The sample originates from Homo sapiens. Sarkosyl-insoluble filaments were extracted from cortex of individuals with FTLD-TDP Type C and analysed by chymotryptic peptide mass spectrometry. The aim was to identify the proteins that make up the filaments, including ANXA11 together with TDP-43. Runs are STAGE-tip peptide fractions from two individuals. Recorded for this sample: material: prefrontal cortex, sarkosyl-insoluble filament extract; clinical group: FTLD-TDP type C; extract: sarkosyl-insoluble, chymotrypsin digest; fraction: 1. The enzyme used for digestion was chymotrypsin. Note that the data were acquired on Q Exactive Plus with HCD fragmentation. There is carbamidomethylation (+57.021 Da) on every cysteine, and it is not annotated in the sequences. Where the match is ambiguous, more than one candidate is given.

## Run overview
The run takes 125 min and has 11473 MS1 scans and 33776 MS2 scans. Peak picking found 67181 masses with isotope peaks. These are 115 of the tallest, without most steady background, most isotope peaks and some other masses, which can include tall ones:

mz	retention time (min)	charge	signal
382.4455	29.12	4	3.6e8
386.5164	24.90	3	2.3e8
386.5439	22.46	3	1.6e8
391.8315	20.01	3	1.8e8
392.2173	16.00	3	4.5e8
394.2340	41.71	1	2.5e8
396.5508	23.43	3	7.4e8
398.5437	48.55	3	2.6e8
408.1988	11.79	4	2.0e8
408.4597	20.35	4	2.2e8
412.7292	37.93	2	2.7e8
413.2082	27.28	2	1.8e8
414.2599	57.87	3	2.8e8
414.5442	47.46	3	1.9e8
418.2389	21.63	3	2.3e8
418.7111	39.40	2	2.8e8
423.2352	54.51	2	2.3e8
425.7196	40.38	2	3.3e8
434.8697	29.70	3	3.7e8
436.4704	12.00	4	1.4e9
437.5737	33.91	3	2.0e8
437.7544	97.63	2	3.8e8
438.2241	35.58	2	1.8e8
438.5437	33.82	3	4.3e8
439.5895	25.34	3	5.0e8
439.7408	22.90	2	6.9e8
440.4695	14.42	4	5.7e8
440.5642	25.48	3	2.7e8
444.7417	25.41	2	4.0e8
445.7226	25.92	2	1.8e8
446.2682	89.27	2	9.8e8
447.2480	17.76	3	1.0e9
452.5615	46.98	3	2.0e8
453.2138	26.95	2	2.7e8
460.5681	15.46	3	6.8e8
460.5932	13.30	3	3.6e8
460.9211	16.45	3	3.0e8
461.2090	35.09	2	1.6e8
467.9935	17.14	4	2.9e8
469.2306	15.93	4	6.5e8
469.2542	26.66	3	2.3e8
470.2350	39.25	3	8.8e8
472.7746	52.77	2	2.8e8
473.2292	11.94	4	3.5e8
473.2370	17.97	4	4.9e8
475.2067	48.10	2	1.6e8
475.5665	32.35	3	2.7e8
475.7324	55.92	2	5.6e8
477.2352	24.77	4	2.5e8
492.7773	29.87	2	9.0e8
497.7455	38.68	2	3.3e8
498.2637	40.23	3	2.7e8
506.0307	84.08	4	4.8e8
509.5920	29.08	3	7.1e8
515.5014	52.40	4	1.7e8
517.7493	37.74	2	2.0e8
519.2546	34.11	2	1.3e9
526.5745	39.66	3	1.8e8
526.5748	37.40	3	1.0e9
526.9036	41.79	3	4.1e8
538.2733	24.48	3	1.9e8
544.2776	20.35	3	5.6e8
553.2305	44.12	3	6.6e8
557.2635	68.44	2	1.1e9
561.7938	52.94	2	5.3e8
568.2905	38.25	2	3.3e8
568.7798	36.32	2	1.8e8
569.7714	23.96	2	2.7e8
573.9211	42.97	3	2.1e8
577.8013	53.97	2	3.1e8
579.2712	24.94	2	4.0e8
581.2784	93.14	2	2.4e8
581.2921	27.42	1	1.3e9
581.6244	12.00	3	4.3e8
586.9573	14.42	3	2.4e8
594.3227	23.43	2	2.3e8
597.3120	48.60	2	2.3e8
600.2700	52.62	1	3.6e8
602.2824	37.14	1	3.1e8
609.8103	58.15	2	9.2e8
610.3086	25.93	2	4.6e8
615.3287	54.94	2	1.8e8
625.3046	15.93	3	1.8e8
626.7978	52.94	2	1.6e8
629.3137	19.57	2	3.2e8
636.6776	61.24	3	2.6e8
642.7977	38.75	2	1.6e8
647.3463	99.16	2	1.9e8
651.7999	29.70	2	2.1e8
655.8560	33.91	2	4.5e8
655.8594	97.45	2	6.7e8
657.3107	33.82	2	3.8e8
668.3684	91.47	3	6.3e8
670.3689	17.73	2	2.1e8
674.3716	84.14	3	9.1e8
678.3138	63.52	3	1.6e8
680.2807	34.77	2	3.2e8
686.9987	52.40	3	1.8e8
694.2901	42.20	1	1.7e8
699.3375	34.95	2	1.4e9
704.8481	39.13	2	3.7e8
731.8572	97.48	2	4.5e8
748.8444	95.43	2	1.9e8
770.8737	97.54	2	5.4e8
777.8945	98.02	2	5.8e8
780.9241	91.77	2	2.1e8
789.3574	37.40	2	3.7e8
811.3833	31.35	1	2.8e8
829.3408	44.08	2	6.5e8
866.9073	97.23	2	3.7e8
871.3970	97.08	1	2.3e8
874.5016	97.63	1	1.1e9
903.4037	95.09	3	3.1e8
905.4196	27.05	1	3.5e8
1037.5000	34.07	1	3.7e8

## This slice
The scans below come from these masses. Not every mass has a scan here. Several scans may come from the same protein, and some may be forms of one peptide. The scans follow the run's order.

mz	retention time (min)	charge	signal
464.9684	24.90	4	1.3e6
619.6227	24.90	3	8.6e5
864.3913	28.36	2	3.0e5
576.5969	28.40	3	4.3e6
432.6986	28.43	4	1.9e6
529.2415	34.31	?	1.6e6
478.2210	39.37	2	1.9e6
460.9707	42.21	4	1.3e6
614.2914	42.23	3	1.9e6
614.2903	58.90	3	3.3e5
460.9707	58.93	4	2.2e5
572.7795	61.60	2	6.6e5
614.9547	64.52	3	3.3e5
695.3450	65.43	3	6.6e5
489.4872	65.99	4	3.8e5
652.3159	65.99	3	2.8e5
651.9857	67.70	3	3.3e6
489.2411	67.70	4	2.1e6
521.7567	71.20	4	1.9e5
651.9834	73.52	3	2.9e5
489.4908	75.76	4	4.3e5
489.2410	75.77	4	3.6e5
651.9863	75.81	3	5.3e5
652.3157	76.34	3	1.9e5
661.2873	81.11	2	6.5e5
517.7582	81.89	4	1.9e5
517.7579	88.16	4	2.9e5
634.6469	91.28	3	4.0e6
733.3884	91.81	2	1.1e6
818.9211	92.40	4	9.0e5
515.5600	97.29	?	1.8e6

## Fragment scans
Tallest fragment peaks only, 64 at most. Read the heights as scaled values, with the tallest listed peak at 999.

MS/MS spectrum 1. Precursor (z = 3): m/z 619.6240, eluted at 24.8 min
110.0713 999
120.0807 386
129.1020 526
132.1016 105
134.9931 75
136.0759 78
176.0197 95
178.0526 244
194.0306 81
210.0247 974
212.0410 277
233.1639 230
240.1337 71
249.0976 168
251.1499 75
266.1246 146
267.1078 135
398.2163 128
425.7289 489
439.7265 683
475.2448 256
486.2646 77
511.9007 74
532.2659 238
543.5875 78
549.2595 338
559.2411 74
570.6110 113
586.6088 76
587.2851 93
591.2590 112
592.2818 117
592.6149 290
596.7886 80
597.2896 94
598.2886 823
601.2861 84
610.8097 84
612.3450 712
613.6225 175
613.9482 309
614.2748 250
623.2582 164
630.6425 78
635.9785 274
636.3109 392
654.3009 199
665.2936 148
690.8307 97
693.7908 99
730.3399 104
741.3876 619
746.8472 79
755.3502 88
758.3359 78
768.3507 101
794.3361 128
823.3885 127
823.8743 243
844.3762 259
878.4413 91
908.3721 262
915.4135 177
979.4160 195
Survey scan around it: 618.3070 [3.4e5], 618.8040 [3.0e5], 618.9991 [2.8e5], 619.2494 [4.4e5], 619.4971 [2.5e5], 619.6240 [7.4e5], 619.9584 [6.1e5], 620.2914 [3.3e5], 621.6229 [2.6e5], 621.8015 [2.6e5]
Best match: LRNIDEHANEDVERM(ox)
How sure: very high
Source protein: Ras-related protein Rab-10 (RAB10, P61026)
Peak labels: 110.0713 = Imm-H | 439.7265 = b7 2+ | 475.2448 = b8 2+ | 486.2646 = y4-CH4SO | 532.2659 = b9 2+ | 591.2590 = y10-CH4SO 2+ | 596.7886 = b10 2+ | 597.2896 = b10 2+ M+1 | 598.2886 = prec-CH4SO 3+ | 612.3450 = b5 | 613.6225 = prec-H2O 3+ | 613.9482 = prec-NH3 3+ | 623.2582 = y10 2+ | 654.3009 = b11 2+ | 665.2936 = y5 | 730.3399 = y6-CH4SO | 741.3876 = b6 | 768.3507 = b13 2+ | 794.3361 = y6 | 844.3762 = y7-CH4SO | 878.4413 = b7 | 908.3721 = y7 | 915.4135 = y8-CH4SO | 979.4160 = y8

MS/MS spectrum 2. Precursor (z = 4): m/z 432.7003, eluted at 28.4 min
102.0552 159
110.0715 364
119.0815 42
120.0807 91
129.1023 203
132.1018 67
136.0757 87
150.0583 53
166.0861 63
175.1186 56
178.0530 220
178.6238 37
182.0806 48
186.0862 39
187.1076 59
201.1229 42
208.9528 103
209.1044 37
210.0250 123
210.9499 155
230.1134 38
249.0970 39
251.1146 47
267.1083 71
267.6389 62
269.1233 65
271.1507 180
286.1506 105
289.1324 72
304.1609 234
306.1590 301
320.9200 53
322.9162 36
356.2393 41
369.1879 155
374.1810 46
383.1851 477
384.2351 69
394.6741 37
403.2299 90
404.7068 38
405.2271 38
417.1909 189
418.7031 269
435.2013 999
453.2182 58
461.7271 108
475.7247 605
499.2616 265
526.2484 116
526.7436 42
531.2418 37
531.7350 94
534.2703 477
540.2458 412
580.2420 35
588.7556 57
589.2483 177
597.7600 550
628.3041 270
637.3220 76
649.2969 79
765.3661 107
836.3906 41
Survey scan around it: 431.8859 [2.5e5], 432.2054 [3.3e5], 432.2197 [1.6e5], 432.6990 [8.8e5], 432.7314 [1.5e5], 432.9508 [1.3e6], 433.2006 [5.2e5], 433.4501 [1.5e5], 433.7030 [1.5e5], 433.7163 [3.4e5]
Best match: RNIDEHANEDVERM
How sure: very high
Source protein: Ras-related protein Rab-10 (RAB10, P61026)
Peak labels: 102.0552 = Imm-E | 110.0715 = Imm-H | 150.0583 = y1 | 186.0862 = internal AN | 209.1044 = internal HA | 249.0970 = internal EH-H2O | 267.1083 = internal EH | 267.6389 = y4 2+ | 271.1507 = b2 | 286.1506 = internal ER | 289.1324 = y2-NH3 | 306.1590 = y2 | 356.2393 = a3 | 374.1810 = b6-H2O 2+ | 383.1851 = b6 2+ | 384.2351 = b3 | 417.1909 = y3-H2O | 418.7031 = b7 2+ | 435.2013 = y3 | 475.7247 = b8 2+ | 499.2616 = b4 | 531.2418 = b9-H2O 2+ | 531.7350 = b9-NH3 2+ | 534.2703 = y4 | 540.2458 = b9 2+ | 588.7556 = b10-H2O 2+ | 589.2483 = b10-NH3 2+ | 597.7600 = b10 2+ | 628.3041 = b5 | 649.2969 = y5 | 765.3661 = b6

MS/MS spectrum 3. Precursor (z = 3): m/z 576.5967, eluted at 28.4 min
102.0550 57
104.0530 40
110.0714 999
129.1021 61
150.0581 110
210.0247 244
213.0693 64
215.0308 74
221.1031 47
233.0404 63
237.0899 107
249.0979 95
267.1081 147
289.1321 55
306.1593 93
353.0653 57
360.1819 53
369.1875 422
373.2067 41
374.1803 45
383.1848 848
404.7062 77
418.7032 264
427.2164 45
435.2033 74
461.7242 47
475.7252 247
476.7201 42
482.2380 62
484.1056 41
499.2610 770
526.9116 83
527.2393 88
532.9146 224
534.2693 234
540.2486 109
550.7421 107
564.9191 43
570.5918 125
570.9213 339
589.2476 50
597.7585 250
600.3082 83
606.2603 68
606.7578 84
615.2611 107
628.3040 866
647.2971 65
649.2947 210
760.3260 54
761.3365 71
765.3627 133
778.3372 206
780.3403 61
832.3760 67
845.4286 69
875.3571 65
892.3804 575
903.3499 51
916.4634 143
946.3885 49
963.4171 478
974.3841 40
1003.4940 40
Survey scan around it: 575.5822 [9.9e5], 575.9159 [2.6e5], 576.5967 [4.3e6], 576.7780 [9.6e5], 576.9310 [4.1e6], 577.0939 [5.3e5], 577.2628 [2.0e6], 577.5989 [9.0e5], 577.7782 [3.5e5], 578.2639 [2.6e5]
The same neutral mass as scan 2, at another charge and at about the same time. The peaks in common include that scan's b8 2+, b9 2+, b10 2+, y1, y2, y3, y4 and y5.
Best match: RNIDEHANEDVERM
How sure: very high
Source protein: Ras-related protein Rab-10 (RAB10, P61026)
Peak labels: 102.0550 = Imm-E | 104.0530 = Imm-M | 110.0714 = Imm-H | 150.0581 = y1 | 249.0979 = internal EH-H2O | 267.1081 = internal EH | 289.1321 = y2-NH3 | 306.1593 = y2 | 374.1803 = b6-H2O 2+ | 383.1848 = b6 2+ | 418.7032 = b7 2+ | 435.2033 = y3 | 475.7252 = b8 2+ | 482.2380 = b4-NH3 | 499.2610 = b4 | 534.2693 = y4 | 540.2486 = b9 2+ | 550.7421 = y9 2+ | 570.5918 = prec-H2O 3+ | 570.9213 = prec-NH3 3+ | 589.2476 = b10-NH3 2+ | 597.7585 = b10 2+ | 600.3082 = a5 | 606.2603 = y10-H2O 2+ | 606.7578 = y10-H2O 2+ M+1 | 615.2611 = y10 2+ | 628.3040 = b5 | 647.2971 = b11 2+ | 649.2947 = y5 | 760.3260 = y6-H2O | 765.3627 = b6 | 778.3372 = y6 | 875.3571 = y7-NH3 | 892.3804 = y7 | 946.3885 = y8-NH3 | 963.4171 = y8

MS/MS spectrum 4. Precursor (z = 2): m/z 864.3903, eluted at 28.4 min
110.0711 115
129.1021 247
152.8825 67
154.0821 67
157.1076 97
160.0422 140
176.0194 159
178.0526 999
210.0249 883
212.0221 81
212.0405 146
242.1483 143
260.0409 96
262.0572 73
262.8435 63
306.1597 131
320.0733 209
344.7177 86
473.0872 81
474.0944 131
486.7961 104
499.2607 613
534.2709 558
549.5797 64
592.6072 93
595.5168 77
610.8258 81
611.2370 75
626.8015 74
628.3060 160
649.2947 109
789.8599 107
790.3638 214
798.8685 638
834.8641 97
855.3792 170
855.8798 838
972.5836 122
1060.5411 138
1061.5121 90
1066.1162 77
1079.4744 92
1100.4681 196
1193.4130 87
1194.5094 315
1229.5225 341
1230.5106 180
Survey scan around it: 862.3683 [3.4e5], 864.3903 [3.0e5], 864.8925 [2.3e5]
Same neutral mass as scan 3, at another charge and at about the same time. The peaks in common include scan 3's b4, b5, y2, y4 and y5.
Best match: RNIDEHANEDVERM
How sure: high
Source protein: Ras-related protein Rab-10 (RAB10, P61026)
Peak labels: 110.0711 = Imm-H | 306.1597 = y2 | 499.2607 = b4 | 534.2709 = y4 | 628.3060 = b5 | 649.2947 = y5 | 789.8599 = b13 2+ | 855.3792 = prec-H2O 2+ | 855.8798 = prec-NH3 2+ | 1079.4744 = b9 | 1100.4681 = y9 | 1194.5094 = b10 | 1229.5225 = y10

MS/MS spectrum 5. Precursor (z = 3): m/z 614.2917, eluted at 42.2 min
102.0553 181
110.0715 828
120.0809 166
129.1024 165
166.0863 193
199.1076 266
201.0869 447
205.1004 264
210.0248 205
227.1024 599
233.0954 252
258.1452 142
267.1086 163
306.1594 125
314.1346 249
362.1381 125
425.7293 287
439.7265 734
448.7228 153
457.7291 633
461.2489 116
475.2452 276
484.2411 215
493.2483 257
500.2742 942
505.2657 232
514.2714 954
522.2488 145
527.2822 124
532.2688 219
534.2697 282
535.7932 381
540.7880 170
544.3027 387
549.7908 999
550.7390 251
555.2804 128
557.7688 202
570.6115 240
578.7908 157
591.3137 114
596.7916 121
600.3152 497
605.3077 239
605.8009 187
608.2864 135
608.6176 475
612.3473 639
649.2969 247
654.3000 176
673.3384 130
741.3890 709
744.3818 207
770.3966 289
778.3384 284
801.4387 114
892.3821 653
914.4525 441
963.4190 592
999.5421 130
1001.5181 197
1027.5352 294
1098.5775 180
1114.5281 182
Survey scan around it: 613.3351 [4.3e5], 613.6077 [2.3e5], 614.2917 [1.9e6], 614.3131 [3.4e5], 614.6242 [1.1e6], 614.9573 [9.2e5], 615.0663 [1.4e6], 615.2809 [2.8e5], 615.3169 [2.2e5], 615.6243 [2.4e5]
Against scan 1, this peptide measures about 16.00 Da lighter. Recurring here: that scan's b5, b6, b7 2+, b8 2+, b9 2+, b10 2+ and b11 2+. Moved by the same mass: scan 1's y5 to 649.2969, y6 to 778.3384, y7 to 892.3821, y8 to 963.4190.
Best match: LRNIDEHANEDVERM
How sure: very high
Source protein: Ras-related protein Rab-10 (RAB10, P61026)
Peak labels: 102.0553 = Imm-E | 110.0715 = Imm-H | 306.1594 = y2 | 439.7265 = b7 2+ | 475.2452 = b8 2+ | 532.2688 = b9 2+ | 534.2697 = y4 | 550.7390 = y9 2+ | 596.7916 = b10 2+ | 608.2864 = prec-H2O 3+ | 608.6176 = prec-NH3 3+ | 612.3473 = b5 | 649.2969 = y5 | 654.3000 = b11 2+ | 741.3890 = b6 | 778.3384 = y6 | 892.3821 = y7 | 963.4190 = y8

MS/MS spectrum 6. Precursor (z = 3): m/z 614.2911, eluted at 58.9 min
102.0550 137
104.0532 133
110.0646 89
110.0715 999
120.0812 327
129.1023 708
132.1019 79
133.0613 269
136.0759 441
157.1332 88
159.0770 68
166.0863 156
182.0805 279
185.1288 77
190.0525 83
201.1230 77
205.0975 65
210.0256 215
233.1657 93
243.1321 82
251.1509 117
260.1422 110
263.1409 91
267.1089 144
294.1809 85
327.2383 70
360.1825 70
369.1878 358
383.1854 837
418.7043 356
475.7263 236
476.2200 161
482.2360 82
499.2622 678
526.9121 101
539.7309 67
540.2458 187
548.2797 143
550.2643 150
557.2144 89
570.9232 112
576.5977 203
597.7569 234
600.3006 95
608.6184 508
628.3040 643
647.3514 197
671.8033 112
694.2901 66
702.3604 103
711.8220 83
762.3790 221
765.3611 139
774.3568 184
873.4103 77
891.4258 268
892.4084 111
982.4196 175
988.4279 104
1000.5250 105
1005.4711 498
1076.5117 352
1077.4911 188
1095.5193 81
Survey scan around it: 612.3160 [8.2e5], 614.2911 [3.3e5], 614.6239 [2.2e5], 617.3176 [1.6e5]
Relative to scan 2, this peptide measures about 113.08 Da heavier. Recurring here: scan 2's b4, b5, b6, b6 2+, b7 2+, b8 2+, b9 2+ and b10 2+. Moved by the same mass: scan 2's y1 to 263.1409 (y2 here), y3 to 548.2797 (y4 here), y4 to 647.3514 (y5 here), y5 to 762.3790 (y6 here).
Best match: RNIDEHANEDVERML
How sure: very high
Source protein: Ras-related protein Rab-10 (RAB10, P61026)
Peak labels: 102.0550 = Imm-E | 104.0532 = Imm-M | 110.0715 = Imm-H | 132.1019 = y1 | 263.1409 = y2 | 267.1089 = internal EH | 383.1854 = b6 2+ | 418.7043 = b7 2+ | 475.7263 = b8 2+ | 482.2360 = b4-NH3 | 499.2622 = b4 | 540.2458 = b9 2+ | 548.2797 = y4 | 597.7569 = b10 2+ | 608.6184 = prec-NH3 3+ | 628.3040 = b5 | 647.3514 = y5 | 671.8033 = y11 2+ | 711.8220 = b12 2+ | 762.3790 = y6 | 765.3611 = b6 | 873.4103 = y7-H2O | 891.4258 = y7 | 988.4279 = y8-NH3 | 1005.4711 = y8 | 1076.5117 = y9

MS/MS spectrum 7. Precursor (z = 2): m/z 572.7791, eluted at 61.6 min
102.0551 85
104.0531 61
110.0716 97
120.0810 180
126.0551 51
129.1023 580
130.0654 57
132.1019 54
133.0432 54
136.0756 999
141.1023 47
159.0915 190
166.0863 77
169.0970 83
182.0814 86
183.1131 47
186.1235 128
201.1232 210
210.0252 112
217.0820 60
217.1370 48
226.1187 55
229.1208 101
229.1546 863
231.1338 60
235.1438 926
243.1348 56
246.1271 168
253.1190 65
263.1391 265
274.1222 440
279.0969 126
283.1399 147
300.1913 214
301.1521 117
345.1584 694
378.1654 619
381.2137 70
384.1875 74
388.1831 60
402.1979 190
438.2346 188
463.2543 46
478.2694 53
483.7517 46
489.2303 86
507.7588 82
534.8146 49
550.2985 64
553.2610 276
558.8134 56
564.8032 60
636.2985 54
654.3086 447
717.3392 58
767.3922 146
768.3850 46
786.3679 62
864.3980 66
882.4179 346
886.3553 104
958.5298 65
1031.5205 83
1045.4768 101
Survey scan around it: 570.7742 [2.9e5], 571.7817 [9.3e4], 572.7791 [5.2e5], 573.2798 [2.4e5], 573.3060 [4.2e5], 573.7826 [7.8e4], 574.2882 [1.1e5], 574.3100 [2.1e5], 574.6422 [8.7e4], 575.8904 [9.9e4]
Best match: VYDITN(deam)GKSF
How sure: very high
Source protein: Ras-related protein Rab-10 (RAB10, P61026)
Peak labels: 120.0810 = Imm-F | 136.0756 = Imm-Y | 166.0863 = y1 | 186.1235 = internal GK | 217.0820 = internal TN(deam) | 235.1438 = a2 | 253.1190 = y2 | 263.1391 = b2 | 279.0969 = internal YD | 301.1521 = internal N(deam)GK | 378.1654 = b3 | 381.2137 = y3 | 388.1831 = internal N(deam)GKS | 402.1979 = internal TN(deam)GK | 438.2346 = y4 | 553.2610 = y5 | 636.2985 = y6-H2O | 654.3086 = y6 | 767.3922 = y7 | 882.4179 = y8 | 1045.4768 = y9

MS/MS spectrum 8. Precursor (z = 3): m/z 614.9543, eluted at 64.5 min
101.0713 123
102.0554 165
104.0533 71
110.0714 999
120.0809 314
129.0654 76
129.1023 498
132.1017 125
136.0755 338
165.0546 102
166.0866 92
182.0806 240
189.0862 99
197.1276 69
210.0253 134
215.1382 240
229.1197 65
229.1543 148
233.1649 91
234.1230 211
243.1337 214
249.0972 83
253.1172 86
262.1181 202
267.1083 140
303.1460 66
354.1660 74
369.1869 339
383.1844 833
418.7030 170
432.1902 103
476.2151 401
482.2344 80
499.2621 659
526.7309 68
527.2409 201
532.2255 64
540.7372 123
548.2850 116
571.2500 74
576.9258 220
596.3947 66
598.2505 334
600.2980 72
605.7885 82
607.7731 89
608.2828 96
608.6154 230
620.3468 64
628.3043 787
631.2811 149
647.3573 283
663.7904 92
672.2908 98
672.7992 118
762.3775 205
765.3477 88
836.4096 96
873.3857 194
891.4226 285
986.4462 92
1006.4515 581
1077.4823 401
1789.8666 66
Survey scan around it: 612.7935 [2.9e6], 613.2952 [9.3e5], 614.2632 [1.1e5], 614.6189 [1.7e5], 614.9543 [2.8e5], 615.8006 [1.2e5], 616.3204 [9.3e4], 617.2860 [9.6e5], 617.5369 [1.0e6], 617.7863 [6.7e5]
Best match: RNIDEHAN(deam)EDVERML as its M+1 isotope
How sure: high
Source protein: Ras-related protein Rab-10 (RAB10, P61026)
Peak labels: 102.0554 = Imm-E | 104.0533 = Imm-M | 110.0714 = Imm-H | 132.1017 = y1 | 229.1197 = internal ID | 249.0972 = internal EH-H2O | 267.1083 = internal EH | 383.1844 = b6 2+ | 418.7030 = b7 2+ | 476.2151 = b8 2+ | 482.2344 = b4-NH3 | 499.2621 = b4 | 532.2255 = b9-NH3 2+ | 540.7372 = b9 2+ | 548.2850 = y4 | 598.2505 = b10 2+ | 607.7731 = y10 2+ | 608.6154 = prec-H2O 3+ | 628.3043 = b5 | 647.3573 = y5 | 663.7904 = y11-NH3 2+ | 672.2908 = y11 2+ | 762.3775 = y6 | 836.4096 = b7 | 891.4226 = y7 | 1006.4515 = y8 | 1077.4823 = y9

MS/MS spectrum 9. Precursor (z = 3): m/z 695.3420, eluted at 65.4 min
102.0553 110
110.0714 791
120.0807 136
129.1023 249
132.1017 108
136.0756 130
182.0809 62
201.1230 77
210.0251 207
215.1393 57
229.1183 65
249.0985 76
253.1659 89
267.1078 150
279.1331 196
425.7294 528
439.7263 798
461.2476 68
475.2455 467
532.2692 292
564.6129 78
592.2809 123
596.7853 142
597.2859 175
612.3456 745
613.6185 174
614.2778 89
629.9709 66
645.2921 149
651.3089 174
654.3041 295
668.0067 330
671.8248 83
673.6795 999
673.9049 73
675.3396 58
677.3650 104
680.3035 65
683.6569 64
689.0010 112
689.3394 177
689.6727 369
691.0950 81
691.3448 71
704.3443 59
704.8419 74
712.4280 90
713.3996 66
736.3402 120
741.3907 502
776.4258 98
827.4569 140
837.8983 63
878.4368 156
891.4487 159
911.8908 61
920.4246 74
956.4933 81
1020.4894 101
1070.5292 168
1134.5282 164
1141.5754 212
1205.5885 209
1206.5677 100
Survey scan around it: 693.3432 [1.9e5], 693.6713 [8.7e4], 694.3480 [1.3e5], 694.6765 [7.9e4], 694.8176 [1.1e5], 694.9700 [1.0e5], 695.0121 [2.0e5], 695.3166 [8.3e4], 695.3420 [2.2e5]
Best match: LRNIDEHANEDVERM(ox)LL as its M+1 isotope
How sure: high
Source protein: Ras-related protein Rab-10 (RAB10, P61026)
Peak labels: 102.0553 = Imm-E | 110.0714 = Imm-H | 132.1017 = y1 | 201.1230 = internal ID-CO | 229.1183 = internal ID | 249.0985 = internal EH-H2O | 253.1659 = b2-NH3 | 267.1078 = internal EH | 439.7263 = b7 2+ | 475.2455 = b8 2+ | 532.2692 = b9 2+ | 596.7853 = b10 2+ | 597.2859 = b10 2+ M+1 | 612.3456 = b5 | 645.2921 = b11-H2O 2+ | 654.3041 = b11 2+ | 671.8248 = y11 2+ | 673.6795 = prec-CH4SO 3+ | 677.3650 = y5 | 689.0010 = prec-H2O 3+ | 689.3394 = prec-NH3 3+ | 689.6727 = prec-NH3 3+ M+1 | 704.3443 = y12-CH4SO 2+ | 704.8419 = y12-CH4SO 2+ M+1 | 736.3402 = y12 2+ | 741.3907 = b6 | 776.4258 = y6 | 827.4569 = y7-CH4SO | 837.8983 = b14-NH3 2+ | 878.4368 = b7 | 891.4487 = y7 | 1020.4894 = y8 | 1134.5282 = y9 | 1141.5754 = y10-CH4SO | 1205.5885 = y10

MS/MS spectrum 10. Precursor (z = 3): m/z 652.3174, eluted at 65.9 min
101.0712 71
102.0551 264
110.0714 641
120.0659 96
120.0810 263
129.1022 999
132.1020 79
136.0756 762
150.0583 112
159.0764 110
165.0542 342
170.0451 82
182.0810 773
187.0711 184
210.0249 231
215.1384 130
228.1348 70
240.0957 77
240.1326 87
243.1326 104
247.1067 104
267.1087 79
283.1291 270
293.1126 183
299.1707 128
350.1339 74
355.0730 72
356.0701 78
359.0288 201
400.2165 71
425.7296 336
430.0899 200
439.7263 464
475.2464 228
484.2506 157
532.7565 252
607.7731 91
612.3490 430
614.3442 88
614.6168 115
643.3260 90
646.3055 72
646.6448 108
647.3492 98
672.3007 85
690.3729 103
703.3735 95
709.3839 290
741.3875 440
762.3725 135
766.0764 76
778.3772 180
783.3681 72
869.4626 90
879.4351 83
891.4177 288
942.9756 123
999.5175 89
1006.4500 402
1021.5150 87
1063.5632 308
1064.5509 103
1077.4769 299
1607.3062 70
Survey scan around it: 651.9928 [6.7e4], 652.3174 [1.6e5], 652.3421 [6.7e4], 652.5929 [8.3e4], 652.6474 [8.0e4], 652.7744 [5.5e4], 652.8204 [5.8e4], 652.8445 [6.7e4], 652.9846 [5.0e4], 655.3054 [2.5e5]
Relative to scan 5, the neutral mass is about 114.08 Da heavier. The peaks in common include that scan's b5, b6, b7 2+ and b8 2+. Shifted by that mass, divided by the ion's charge: scan 5's y7 to 1006.4500 (y8 here), y8 to 1077.4769 (y9 here), y9 2+ to 607.7731 (y10 2+ here).
Best match: LRNIDEHAN(deam)EDVERML
How sure: high
Source protein: Ras-related protein Rab-10 (RAB10, P61026)
Peak labels: 102.0551 = Imm-E | 110.0714 = Imm-H | 132.1020 = y1 | 439.7263 = b7 2+ | 475.2464 = b8 2+ | 532.7565 = b9 2+ | 607.7731 = y10 2+ | 612.3490 = b5 | 614.6168 = y15 3+ | 646.3055 = prec-H2O 3+ | 646.6448 = prec-NH3 3+ | 647.3492 = y5 | 672.3007 = y11 2+ | 741.3875 = b6 | 762.3725 = y6 | 891.4177 = y7 | 1006.4500 = y8 | 1077.4769 = y9

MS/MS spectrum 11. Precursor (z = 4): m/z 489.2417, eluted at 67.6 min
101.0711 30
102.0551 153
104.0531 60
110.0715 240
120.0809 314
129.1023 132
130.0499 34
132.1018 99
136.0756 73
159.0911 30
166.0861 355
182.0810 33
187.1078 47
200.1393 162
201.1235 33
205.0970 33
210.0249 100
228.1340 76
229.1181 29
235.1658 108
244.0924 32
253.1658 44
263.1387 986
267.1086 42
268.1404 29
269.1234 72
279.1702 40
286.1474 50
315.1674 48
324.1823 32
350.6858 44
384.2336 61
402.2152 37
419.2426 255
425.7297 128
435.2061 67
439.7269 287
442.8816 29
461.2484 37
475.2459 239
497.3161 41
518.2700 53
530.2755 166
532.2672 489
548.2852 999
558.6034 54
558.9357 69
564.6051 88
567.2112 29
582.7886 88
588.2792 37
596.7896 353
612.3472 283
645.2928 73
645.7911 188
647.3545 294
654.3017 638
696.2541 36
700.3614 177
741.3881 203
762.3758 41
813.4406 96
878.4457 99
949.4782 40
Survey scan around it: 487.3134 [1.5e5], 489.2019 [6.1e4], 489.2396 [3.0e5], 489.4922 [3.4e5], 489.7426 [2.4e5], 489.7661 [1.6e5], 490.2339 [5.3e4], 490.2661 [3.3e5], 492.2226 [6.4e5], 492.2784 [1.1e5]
Against scan 10, this peptide measures about 0.99 Da lighter. The peaks in common include scan 10's b5, b6, b7 2+, b8 2+, y1, y5 and y6. Shifted by that mass, divided by the ion's charge: scan 10's b9 2+ to 532.2672.
Best match: LRNIDEHANEDVERML
How sure: very high
Source protein: Ras-related protein Rab-10 (RAB10, P61026)
Peak labels: 102.0551 = Imm-E | 104.0531 = Imm-M | 110.0715 = Imm-H | 132.1018 = y1 | 200.1393 = internal NI-CO | 201.1235 = internal ID-CO | 228.1340 = internal NI | 229.1181 = internal ID | 244.0924 = internal NE | 253.1658 = b2-NH3 | 263.1387 = y2 | 267.1086 = internal EH | 324.1823 = y5 2+ | 384.2336 = b3 | 402.2152 = y3-NH3 | 419.2426 = y3 | 439.7269 = b7 2+ | 475.2459 = b8 2+ | 497.3161 = b4 | 530.2755 = y4-H2O | 532.2672 = b9 2+ | 548.2852 = y4 | 564.6051 = b14 3+ | 588.2792 = b10-NH3 2+ | 596.7896 = b10 2+ | 612.3472 = b5 | 645.2928 = b11-H2O 2+ | 645.7911 = b11-NH3 2+ | 647.3545 = y5 | 654.3017 = b11 2+ | 741.3881 = b6 | 762.3758 = y6 | 878.4457 = b7 | 949.4782 = b8

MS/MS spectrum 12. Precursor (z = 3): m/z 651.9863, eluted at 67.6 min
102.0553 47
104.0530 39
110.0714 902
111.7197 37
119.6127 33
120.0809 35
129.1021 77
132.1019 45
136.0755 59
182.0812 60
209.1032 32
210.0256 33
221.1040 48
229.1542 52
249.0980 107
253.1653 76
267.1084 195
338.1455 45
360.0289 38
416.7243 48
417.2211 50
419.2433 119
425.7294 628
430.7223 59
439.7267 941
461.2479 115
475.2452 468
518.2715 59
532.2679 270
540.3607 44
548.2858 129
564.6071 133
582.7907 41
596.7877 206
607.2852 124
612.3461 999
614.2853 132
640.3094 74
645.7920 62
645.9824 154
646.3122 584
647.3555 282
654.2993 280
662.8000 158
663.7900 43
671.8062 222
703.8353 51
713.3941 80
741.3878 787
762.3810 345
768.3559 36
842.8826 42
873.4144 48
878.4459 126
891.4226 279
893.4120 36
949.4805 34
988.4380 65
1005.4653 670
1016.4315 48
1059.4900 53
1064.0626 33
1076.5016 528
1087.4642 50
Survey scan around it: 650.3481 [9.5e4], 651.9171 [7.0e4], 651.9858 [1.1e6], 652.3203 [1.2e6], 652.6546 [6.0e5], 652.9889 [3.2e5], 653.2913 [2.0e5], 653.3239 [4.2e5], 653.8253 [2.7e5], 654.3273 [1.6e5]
The same neutral mass as scan 11, in a different charge state and at about the same time. Recurring here: scan 11's b9 2+, b10 2+, b11 2+, y1, y3, y4, y5 and y6.
Best match: LRNIDEHANEDVERML
How sure: very high
Source protein: Ras-related protein Rab-10 (RAB10, P61026)
Peak labels: 102.0553 = Imm-E | 104.0530 = Imm-M | 110.0714 = Imm-H | 132.1019 = y1 | 209.1032 = internal HA | 249.0980 = internal EH-H2O | 253.1653 = b2-NH3 | 267.1084 = internal EH | 338.1455 = internal EHA | 419.2433 = y3 | 430.7223 = b7-H2O 2+ | 439.7267 = b7 2+ | 475.2452 = b8 2+ | 532.2679 = b9 2+ | 548.2858 = y4 | 596.7877 = b10 2+ | 607.2852 = y10 2+ | 612.3461 = b5 | 645.7920 = b11-NH3 2+ | 645.9824 = prec-H2O 3+ | 646.3122 = prec-NH3 3+ | 647.3555 = y5 | 654.2993 = b11 2+ | 662.8000 = y11-H2O 2+ | 671.8062 = y11 2+ | 703.8353 = b12 2+ | 713.3941 = a6 | 741.3878 = b6 | 762.3810 = y6 | 768.3559 = b13 2+ | 842.8826 = y14 2+ | 873.4144 = y7-H2O | 878.4459 = b7 | 891.4226 = y7 | 949.4805 = b8 | 988.4380 = y8-NH3 | 1005.4653 = y8 | 1076.5016 = y9

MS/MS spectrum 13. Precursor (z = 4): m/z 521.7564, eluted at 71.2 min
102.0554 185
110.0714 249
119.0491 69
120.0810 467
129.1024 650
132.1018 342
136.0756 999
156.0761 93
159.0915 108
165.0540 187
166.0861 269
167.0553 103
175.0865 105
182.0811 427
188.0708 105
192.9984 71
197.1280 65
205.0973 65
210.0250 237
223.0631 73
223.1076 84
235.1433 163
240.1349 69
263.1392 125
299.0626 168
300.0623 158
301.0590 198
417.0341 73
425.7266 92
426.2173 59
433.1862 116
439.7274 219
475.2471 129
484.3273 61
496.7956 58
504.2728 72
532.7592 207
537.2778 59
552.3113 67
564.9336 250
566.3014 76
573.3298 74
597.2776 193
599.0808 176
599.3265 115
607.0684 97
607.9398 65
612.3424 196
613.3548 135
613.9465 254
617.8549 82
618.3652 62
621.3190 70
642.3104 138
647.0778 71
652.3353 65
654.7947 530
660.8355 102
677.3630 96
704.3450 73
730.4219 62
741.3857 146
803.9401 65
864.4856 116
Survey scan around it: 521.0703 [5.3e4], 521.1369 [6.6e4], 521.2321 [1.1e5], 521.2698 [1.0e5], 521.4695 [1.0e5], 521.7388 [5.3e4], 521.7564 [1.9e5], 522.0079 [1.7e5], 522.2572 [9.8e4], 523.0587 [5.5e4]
Compared with scan 10, the neutral mass is about 129.07 Da heavier. Shared peaks include scan 10's b5, b6, b7 2+, b8 2+, b9 2+ and y1.
Best match: LRNIDEHAN(deam)EDVERM(ox)LL
How sure: very high
Source protein: Ras-related protein Rab-10 (RAB10, P61026)
Peak labels: 102.0554 = Imm-E | 110.0714 = Imm-H | 132.1018 = y1 | 433.1862 = internal ERM(ox) | 439.7274 = b7 2+ | 475.2471 = b8 2+ | 532.7592 = b9 2+ | 564.9336 = b14 3+ | 597.2776 = b10 2+ | 612.3424 = b5 | 613.9465 = b15 3+ | 654.7947 = b11 2+ | 677.3630 = y5 | 741.3857 = b6

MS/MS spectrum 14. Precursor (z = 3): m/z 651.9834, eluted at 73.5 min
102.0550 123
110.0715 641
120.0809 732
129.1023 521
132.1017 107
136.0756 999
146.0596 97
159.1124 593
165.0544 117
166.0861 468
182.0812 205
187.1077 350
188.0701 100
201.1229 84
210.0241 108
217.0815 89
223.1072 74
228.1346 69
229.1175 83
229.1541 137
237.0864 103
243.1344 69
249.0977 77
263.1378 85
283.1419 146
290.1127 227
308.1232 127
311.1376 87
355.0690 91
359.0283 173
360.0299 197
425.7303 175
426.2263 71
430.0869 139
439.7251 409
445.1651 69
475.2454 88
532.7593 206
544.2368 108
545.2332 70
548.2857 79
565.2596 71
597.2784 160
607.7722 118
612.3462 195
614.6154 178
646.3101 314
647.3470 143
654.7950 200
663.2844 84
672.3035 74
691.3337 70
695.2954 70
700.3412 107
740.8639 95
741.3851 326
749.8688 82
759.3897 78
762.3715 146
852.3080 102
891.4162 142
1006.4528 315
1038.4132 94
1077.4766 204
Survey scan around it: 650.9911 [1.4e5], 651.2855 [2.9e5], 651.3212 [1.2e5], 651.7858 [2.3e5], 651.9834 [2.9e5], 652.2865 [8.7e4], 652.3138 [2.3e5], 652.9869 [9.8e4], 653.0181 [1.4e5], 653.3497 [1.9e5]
Same precursor as scan 12, but 6 min later. Shared peaks include that scan's b6, b7 2+, b8 2+, y1, y4, y5, y6 and y7.
Best match: LRNIDEHANEDVERML
How sure: very high
Source protein: Ras-related protein Rab-10 (RAB10, P61026)
Peak labels: 102.0550 = Imm-E | 110.0715 = Imm-H | 132.1017 = y1 | 263.1378 = y2 | 439.7251 = b7 2+ | 475.2454 = b8 2+ | 548.2857 = y4 | 612.3462 = b5 | 646.3101 = prec-NH3 3+ | 647.3470 = y5 | 663.2844 = y11-NH3 2+ | 741.3851 = b6 | 762.3715 = y6 | 891.4162 = y7

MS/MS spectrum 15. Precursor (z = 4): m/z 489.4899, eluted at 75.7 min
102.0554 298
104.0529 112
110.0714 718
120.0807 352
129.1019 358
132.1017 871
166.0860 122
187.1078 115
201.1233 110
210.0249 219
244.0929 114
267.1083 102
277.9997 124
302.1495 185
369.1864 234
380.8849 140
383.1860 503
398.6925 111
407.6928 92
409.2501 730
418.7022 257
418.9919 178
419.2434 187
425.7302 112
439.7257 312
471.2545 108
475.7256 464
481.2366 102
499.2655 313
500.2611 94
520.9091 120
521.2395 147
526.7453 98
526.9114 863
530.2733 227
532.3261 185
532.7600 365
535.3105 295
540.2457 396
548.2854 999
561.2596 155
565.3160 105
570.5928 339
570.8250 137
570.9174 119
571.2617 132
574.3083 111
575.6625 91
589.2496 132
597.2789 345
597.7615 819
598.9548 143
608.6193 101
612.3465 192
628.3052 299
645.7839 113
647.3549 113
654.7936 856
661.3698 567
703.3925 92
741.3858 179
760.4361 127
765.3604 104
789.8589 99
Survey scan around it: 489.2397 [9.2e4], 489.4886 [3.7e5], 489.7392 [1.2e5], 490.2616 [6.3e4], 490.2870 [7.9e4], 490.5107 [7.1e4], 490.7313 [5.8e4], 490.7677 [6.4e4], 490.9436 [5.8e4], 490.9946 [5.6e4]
Best match: RNIDEHANEDVERMLL as its M+1 isotope
How sure: very high
Source protein: Ras-related protein Rab-10 (RAB10, P61026)
Peak labels: 102.0554 = Imm-E | 104.0529 = Imm-M | 110.0714 = Imm-H | 132.1017 = y1 | 244.0929 = internal NE | 267.1083 = internal EH | 383.1860 = b6 2+ | 418.7022 = b7 2+ | 475.7256 = b8 2+ | 499.2655 = b4 | 526.9114 = b13 3+ | 530.2733 = internal ERML | 532.3261 = y4 | 540.2457 = b9 2+ | 570.5928 = b14 3+ | 589.2496 = b10-NH3 2+ | 597.7615 = b10 2+ | 628.3052 = b5 | 661.3698 = y5 | 760.4361 = y6 | 765.3604 = b6 | 789.8589 = b13 2+

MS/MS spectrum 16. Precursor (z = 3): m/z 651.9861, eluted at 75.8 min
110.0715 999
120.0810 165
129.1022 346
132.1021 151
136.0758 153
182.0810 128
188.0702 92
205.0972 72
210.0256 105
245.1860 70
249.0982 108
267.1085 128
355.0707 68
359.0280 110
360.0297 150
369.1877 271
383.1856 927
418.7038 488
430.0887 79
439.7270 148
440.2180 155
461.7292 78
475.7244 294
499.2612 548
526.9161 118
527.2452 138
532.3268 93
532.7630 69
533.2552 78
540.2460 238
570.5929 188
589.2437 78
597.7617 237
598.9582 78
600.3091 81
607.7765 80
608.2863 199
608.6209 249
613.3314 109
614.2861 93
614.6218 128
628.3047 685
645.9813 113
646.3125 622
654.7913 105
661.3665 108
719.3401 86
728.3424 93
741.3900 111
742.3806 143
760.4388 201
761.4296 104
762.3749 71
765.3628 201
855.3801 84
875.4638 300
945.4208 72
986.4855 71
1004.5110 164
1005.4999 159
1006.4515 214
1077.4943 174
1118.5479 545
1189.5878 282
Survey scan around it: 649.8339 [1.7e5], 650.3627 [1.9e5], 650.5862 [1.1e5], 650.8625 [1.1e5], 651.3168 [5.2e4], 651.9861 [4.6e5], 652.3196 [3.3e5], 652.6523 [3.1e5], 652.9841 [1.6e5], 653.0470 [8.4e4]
Compared with scan 6, the neutral mass is about 113.08 Da heavier. Shared peaks include scan 6's b5, b6, b6 2+, b7 2+, b8 2+, b9 2+, b10 2+ and y1. Moved by the same mass: that scan's y4 to 661.3665 (y5 here), y5 to 760.4388 (y6 here), y6 to 875.4638 (y7 here), y7 to 1004.5110 (y8 here), y8 to 1118.5479 (y9 here).
Best match: RNIDEHANEDVERMLL
How sure: very high
Source protein: Ras-related protein Rab-10 (RAB10, P61026)
Peak labels: 110.0715 = Imm-H | 132.1021 = y1 | 245.1860 = y2 | 249.0982 = internal EH-H2O | 267.1085 = internal EH | 383.1856 = b6 2+ | 418.7038 = b7 2+ | 475.7244 = b8 2+ | 499.2612 = b4 | 532.3268 = y4 | 540.2460 = b9 2+ | 589.2437 = b10-NH3 2+ | 597.7617 = b10 2+ | 600.3091 = a5 | 628.3047 = b5 | 645.9813 = prec-H2O 3+ | 646.3125 = prec-NH3 3+ | 661.3665 = y5 | 719.3401 = y12-H2O 2+ | 728.3424 = y12 2+ | 760.4388 = y6 | 765.3628 = b6 | 855.3801 = b14 2+ | 875.4638 = y7 | 1004.5110 = y8 | 1118.5479 = y9 | 1189.5878 = y10

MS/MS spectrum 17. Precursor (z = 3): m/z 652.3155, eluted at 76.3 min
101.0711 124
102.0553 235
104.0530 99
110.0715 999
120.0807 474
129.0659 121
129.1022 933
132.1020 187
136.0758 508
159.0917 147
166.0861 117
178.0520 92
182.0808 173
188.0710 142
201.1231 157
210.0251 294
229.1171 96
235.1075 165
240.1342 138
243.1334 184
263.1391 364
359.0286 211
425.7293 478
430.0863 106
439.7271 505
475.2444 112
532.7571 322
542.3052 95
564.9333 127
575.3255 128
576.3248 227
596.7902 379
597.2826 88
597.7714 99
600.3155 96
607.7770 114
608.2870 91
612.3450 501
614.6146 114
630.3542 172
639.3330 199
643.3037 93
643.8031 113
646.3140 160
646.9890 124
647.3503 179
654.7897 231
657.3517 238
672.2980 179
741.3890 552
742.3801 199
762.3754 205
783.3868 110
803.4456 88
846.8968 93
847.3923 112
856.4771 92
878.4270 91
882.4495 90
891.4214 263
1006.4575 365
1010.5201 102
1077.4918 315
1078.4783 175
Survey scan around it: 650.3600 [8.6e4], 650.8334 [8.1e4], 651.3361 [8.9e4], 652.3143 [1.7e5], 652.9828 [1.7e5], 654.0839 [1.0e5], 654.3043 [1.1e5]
Same precursor as scan 10, but 10 min later. The peaks in common include scan 10's y5, y6, y7, y8, y9, y10 2+, y11 2+ and y15 3+.
Best match: LRNIDEHAN(deam)EDVERML
How sure: very high
Source protein: Ras-related protein Rab-10 (RAB10, P61026)
Peak labels: 102.0553 = Imm-E | 104.0530 = Imm-M | 110.0715 = Imm-H | 132.1020 = y1 | 201.1231 = internal ID-CO | 229.1171 = internal ID | 263.1391 = y2 | 439.7271 = b7 2+ | 475.2444 = b8 2+ | 532.7571 = b9 2+ | 597.2826 = b10 2+ | 607.7770 = y10 2+ | 612.3450 = b5 | 614.6146 = y15 3+ | 646.3140 = prec-H2O 3+ | 647.3503 = y5 | 654.7897 = b11 2+ | 672.2980 = y11 2+ | 741.3890 = b6 | 762.3754 = y6 | 846.8968 = b14 2+ | 847.3923 = b14 2+ M+1 | 891.4214 = y7 | 1006.4575 = y8 | 1077.4918 = y9

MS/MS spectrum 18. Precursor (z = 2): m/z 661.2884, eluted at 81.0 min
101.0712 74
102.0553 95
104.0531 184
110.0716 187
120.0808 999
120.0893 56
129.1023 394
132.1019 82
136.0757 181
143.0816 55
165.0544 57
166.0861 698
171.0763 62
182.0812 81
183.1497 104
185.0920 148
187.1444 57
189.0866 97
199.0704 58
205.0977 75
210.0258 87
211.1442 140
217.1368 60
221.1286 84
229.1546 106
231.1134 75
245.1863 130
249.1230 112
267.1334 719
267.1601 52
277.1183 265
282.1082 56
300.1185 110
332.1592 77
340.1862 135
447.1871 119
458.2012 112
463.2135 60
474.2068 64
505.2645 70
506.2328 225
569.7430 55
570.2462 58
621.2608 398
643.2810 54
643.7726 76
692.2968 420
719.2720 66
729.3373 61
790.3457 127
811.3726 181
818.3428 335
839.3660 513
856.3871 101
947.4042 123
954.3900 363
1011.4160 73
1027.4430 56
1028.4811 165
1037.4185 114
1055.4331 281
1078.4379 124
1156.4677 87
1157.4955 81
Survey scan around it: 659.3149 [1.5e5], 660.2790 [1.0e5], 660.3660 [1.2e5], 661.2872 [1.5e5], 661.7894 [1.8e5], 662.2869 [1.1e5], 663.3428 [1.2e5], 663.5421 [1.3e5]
Best match: RFSDDAFN(deam)TTF
How sure: very high
Source protein: Ras-related protein Rab-10 (RAB10, P61026)
Peak labels: 120.0808 = Imm-F | 166.0861 = y1 | 249.1230 = y2-H2O | 267.1334 = y2 | 506.2328 = b4 | 569.7430 = b10-H2O 2+ | 570.2462 = b10-H2O 2+ M+1 | 621.2608 = b5 | 692.2968 = b6 | 811.3726 = a7 | 839.3660 = b7 | 954.3900 = b8 | 1027.4430 = a9 | 1037.4185 = b9-H2O | 1055.4331 = b9

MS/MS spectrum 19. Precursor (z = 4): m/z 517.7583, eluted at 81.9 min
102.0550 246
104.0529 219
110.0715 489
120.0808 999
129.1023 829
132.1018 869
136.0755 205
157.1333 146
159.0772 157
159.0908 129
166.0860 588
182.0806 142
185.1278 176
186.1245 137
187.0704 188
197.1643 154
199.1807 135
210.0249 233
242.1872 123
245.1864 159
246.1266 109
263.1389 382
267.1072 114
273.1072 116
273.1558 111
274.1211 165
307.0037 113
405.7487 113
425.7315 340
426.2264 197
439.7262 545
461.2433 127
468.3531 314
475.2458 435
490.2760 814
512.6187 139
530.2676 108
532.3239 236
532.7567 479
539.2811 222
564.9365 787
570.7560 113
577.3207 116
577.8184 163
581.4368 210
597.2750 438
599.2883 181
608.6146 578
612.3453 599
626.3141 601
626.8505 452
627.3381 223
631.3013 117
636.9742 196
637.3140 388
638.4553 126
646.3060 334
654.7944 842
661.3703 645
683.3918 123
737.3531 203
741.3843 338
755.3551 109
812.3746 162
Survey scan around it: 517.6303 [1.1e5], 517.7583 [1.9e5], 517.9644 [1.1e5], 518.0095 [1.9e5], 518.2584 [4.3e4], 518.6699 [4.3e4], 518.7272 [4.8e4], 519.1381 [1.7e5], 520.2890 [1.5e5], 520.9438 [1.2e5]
Compared with scan 13, the neutral mass is about 15.99 Da lighter. Recurring here: that scan's b6, b7 2+, b8 2+, b9 2+, b10 2+, b11 2+, b14 3+ and y1. Shifted by that mass, divided by the ion's charge: that scan's b15 3+ to 608.6146, y5 to 661.3703.
Best match: LRNIDEHAN(deam)EDVERMLL
How sure: very high
Source protein: Ras-related protein Rab-10 (RAB10, P61026)
Peak labels: 102.0550 = Imm-E | 104.0529 = Imm-M | 110.0715 = Imm-H | 132.1018 = y1 | 159.0772 = internal AN(deam)-CO | 187.0704 = internal AN(deam) | 245.1864 = y2 | 267.1072 = internal EH | 439.7262 = b7 2+ | 475.2458 = b8 2+ | 532.3239 = y4 | 532.7567 = b9 2+ | 564.9365 = b14 3+ | 597.2750 = b10 2+ | 608.6146 = b15 3+ | 612.3453 = b5 | 646.3060 = b16 3+ | 654.7944 = b11 2+ | 661.3703 = y5 | 741.3843 = b6

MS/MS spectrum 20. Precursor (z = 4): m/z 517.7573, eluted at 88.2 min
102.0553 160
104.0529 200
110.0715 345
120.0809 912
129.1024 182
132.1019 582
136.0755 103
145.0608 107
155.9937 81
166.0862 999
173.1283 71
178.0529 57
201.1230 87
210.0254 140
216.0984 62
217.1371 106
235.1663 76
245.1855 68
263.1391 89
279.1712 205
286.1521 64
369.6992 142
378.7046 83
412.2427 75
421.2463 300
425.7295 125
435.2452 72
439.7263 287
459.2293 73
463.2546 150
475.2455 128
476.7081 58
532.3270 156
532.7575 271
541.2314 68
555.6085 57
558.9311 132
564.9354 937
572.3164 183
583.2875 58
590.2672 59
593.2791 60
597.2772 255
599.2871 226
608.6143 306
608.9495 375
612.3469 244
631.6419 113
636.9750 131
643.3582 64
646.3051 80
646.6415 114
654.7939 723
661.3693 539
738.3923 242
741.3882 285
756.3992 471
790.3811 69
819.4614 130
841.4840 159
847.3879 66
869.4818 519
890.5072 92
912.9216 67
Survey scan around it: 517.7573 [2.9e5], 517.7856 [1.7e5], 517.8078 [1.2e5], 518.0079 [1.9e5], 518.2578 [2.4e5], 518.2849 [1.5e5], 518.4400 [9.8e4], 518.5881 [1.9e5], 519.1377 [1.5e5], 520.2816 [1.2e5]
Same precursor as scan 19, but 6 min later. Recurring here: that scan's b11 2+, b14 3+, b15 3+, b16 3+, y1, y2, y4 and y5.
Best match: LRNIDEHAN(deam)EDVERMLL
How sure: very high
Source protein: Ras-related protein Rab-10 (RAB10, P61026)
Peak labels: 102.0553 = Imm-E | 104.0529 = Imm-M | 110.0715 = Imm-H | 132.1019 = y1 | 245.1855 = y2 | 286.1521 = internal ER | 439.7263 = b7 2+ | 475.2455 = b8 2+ | 532.3270 = y4 | 532.7575 = b9 2+ | 564.9354 = b14 3+ | 597.2772 = b10 2+ | 608.6143 = b15 3+ | 608.9495 = b15 3+ M+1 | 612.3469 = b5 | 643.3582 = y5-H2O | 646.3051 = b16 3+ | 646.6415 = b16 3+ M+1 | 654.7939 = b11 2+ | 661.3693 = y5 | 741.3882 = b6

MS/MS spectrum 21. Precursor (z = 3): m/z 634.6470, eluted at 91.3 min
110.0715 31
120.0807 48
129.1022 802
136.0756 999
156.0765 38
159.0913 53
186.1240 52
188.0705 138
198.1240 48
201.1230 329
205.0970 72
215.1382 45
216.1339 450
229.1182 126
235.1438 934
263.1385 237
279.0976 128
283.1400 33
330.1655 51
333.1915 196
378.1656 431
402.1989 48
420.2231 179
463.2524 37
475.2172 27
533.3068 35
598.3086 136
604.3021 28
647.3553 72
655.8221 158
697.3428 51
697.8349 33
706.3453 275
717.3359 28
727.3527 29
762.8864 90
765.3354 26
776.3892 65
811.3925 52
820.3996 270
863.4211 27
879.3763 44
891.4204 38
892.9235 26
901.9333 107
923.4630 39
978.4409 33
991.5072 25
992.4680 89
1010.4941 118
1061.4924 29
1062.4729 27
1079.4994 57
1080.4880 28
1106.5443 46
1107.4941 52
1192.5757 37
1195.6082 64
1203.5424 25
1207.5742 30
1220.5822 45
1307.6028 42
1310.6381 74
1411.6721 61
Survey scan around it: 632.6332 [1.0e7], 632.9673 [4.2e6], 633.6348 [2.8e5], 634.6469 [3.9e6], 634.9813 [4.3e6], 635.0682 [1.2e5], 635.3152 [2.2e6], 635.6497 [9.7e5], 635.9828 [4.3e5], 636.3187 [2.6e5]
Relative to scan 7, the neutral mass is about 757.38 Da heavier. Recurring here: scan 7's b2 and b3. Moved by the same mass: that scan's y1 to 923.4630 (y7 here), y2 to 1010.4941 (y8 here), y4 to 1195.6082 (y10 here), y5 to 1310.6381 (y11 here), y6 to 1411.6721 (y12 here).
Best match: VYDITN(deam)GKSFENISKW
How sure: very high
Source protein: Ras-related protein Rab-10 (RAB10, P61026)
Peak labels: 120.0807 = Imm-F | 136.0756 = Imm-Y | 159.0913 = Imm-W | 186.1240 = internal GK | 198.1240 = internal KS-H2O | 201.1230 = internal IS | 205.0970 = y1 | 215.1382 = internal IT | 216.1339 = internal KS | 229.1182 = internal DI | 235.1438 = a2 | 263.1385 = b2 | 279.0976 = internal YD | 330.1655 = internal DIT | 333.1915 = y2 | 378.1656 = b3 | 402.1989 = internal TN(deam)GK | 420.2231 = y3 | 533.3068 = y4 | 598.3086 = y10 2+ | 647.3553 = y5 | 655.8221 = y11 2+ | 697.3428 = y12-H2O 2+ | 697.8349 = y12-NH3 2+ | 706.3453 = y12 2+ | 762.8864 = y13 2+ | 776.3892 = y6 | 811.3925 = y14-H2O 2+ | 820.3996 = y14 2+ | 892.9235 = y15-H2O 2+ | 901.9333 = y15 2+ | 923.4630 = y7 | 1010.4941 = y8 | 1195.6082 = y10 | 1310.6381 = y11 | 1411.6721 = y12

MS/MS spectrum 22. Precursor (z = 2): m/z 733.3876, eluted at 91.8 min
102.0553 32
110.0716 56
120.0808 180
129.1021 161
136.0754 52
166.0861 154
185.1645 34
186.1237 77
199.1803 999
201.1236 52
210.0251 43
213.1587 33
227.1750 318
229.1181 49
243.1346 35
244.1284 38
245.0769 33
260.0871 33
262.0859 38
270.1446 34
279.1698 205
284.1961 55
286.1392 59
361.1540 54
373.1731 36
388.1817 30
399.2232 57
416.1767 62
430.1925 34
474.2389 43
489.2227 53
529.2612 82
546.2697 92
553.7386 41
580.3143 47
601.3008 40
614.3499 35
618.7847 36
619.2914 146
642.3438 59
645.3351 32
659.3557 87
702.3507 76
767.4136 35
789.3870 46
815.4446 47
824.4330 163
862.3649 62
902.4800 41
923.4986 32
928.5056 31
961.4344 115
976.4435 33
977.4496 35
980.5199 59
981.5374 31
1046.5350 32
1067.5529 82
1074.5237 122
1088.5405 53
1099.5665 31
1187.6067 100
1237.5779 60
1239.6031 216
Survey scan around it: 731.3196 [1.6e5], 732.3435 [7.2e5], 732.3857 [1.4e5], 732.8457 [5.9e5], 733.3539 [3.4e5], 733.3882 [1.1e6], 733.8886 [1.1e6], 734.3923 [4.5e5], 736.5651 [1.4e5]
Best match: LIGDSGVGKTCVLF
How sure: very high
Source protein: Ras-related protein Rab-10 (RAB10, P61026) (or a close relative)
Peak labels: 120.0808 = Imm-F | 166.0861 = y1 | 185.1645 = internal VL-CO | 186.1237 = internal GK | 199.1803 = a2 | 213.1587 = internal VL | 227.1750 = b2 | 244.1284 = internal SGV | 260.0871 = internal GDS | 262.0859 = internal TC | 279.1698 = y2 | 284.1961 = b3 | 286.1392 = internal IGD | 361.1540 = internal TCV | 373.1731 = internal IGDS | 399.2232 = b4 | 474.2389 = internal TCVL | 614.3499 = a7 | 642.3438 = b7 | 767.4136 = y6 | 824.4330 = y7 | 923.4986 = y8 | 928.5056 = b10 | 980.5199 = y9 | 1067.5529 = y10 | 1088.5405 = b11 | 1187.6067 = b12 | 1239.6031 = y12

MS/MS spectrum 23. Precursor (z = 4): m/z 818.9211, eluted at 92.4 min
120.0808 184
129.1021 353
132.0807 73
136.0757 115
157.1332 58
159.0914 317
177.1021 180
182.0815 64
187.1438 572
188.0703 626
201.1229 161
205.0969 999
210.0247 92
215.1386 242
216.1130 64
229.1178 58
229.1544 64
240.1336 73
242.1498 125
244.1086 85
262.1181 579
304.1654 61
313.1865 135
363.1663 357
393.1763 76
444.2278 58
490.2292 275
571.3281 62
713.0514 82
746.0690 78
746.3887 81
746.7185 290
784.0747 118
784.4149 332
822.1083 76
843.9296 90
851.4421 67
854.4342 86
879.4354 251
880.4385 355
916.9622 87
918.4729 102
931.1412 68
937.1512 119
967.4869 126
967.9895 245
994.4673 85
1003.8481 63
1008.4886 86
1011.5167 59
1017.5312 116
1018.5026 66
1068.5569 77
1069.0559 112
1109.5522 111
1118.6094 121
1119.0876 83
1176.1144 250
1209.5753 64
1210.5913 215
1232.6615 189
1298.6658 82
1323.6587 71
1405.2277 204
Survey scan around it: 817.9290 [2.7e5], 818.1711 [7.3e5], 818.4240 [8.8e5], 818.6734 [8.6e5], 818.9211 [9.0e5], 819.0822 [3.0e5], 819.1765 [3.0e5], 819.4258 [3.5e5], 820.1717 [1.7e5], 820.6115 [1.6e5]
Best match: TLAEDILRKTPVKEPN(deam)SENVDISSGGGVTGW as its M+2 isotope
How sure: low
Runners-up: TLAEDILRKTPVKEPNSEN(deam)VDISSGGGVTGW as its M+2 isotope, very low
Source protein: Ras-related protein Rab-10 (RAB10, P61026)
Peak labels, taking the likeliest candidate: 159.0914 = Imm-W | 187.1438 = a2 | 201.1229 = internal IS | 205.0969 = y1 | 215.1386 = b2 | 229.1178 = internal DI | 244.1086 = y2-H2O | 262.1181 = y2 | 363.1663 = y3 | 444.2278 = y4-H2O | 571.3281 = b10 2+ | 713.0514 = b19 3+ | 746.0690 = b20 3+ | 784.4149 = b21 3+ | 822.1083 = b22 3+ | 937.1512 = b27 3+ | 1003.8481 = b29 3+ | 1069.0559 = b19 2+ | 1118.6094 = b20 2+ | 1176.1144 = b21 2+ | 1232.6615 = b22 2+ | 1405.2277 = b27 2+

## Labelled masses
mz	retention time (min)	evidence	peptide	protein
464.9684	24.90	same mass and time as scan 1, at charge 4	LRNIDEHANEDVERM(ox)	RAB10
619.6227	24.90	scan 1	LRNIDEHANEDVERM(ox)	RAB10
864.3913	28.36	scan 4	RNIDEHANEDVERM	RAB10
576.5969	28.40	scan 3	RNIDEHANEDVERM	RAB10
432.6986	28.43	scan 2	RNIDEHANEDVERM	RAB10
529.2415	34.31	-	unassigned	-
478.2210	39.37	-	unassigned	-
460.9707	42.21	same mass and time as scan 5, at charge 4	LRNIDEHANEDVERM	RAB10
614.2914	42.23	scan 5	LRNIDEHANEDVERM	RAB10
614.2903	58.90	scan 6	RNIDEHANEDVERML	RAB10
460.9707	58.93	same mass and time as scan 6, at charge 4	RNIDEHANEDVERML	RAB10
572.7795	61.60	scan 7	VYDITN(deam)GKSF	RAB10
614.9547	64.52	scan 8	RNIDEHAN(deam)EDVERML as its M+1 isotope	RAB10
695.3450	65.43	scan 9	LRNIDEHANEDVERM(ox)LL as its M+1 isotope	RAB10
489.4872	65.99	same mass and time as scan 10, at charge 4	LRNIDEHAN(deam)EDVERML	RAB10
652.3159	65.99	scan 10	LRNIDEHAN(deam)EDVERML	RAB10
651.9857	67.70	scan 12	LRNIDEHANEDVERML	RAB10
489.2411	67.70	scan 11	LRNIDEHANEDVERML	RAB10
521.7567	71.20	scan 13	LRNIDEHAN(deam)EDVERM(ox)LL	RAB10
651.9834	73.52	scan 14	LRNIDEHANEDVERML	RAB10
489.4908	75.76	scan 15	RNIDEHANEDVERMLL as its M+1 isotope	RAB10
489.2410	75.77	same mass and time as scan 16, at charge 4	RNIDEHANEDVERMLL	RAB10
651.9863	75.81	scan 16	RNIDEHANEDVERMLL	RAB10
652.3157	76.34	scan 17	LRNIDEHAN(deam)EDVERML	RAB10
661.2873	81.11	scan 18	RFSDDAFN(deam)TTF	RAB10
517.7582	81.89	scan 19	LRNIDEHAN(deam)EDVERMLL	RAB10
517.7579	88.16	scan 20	LRNIDEHAN(deam)EDVERMLL	RAB10
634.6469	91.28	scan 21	VYDITN(deam)GKSFENISKW	RAB10
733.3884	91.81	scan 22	LIGDSGVGKTCVLF	RAB10 (or a close relative)
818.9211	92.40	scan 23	TLAEDILRKTPVKEPN(deam)SENVDISSGGGVTGW as its M+2 isotope (uncertain)	RAB10
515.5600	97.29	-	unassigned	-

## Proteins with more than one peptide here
- Scans 1, 2, 3, 4, 5, 6, 7, 8, 9, 10, 11, 12, 13, 14, 15, 16, 17, 18, 19, 20, 21, 22 and 23: 11 peptides of Ras-related protein Rab-10 (RAB10, P61026). These scans cover residues 14-38, 88-120 and 165-195 of its 200 residues. 1 of the peptides could also come from a close relative.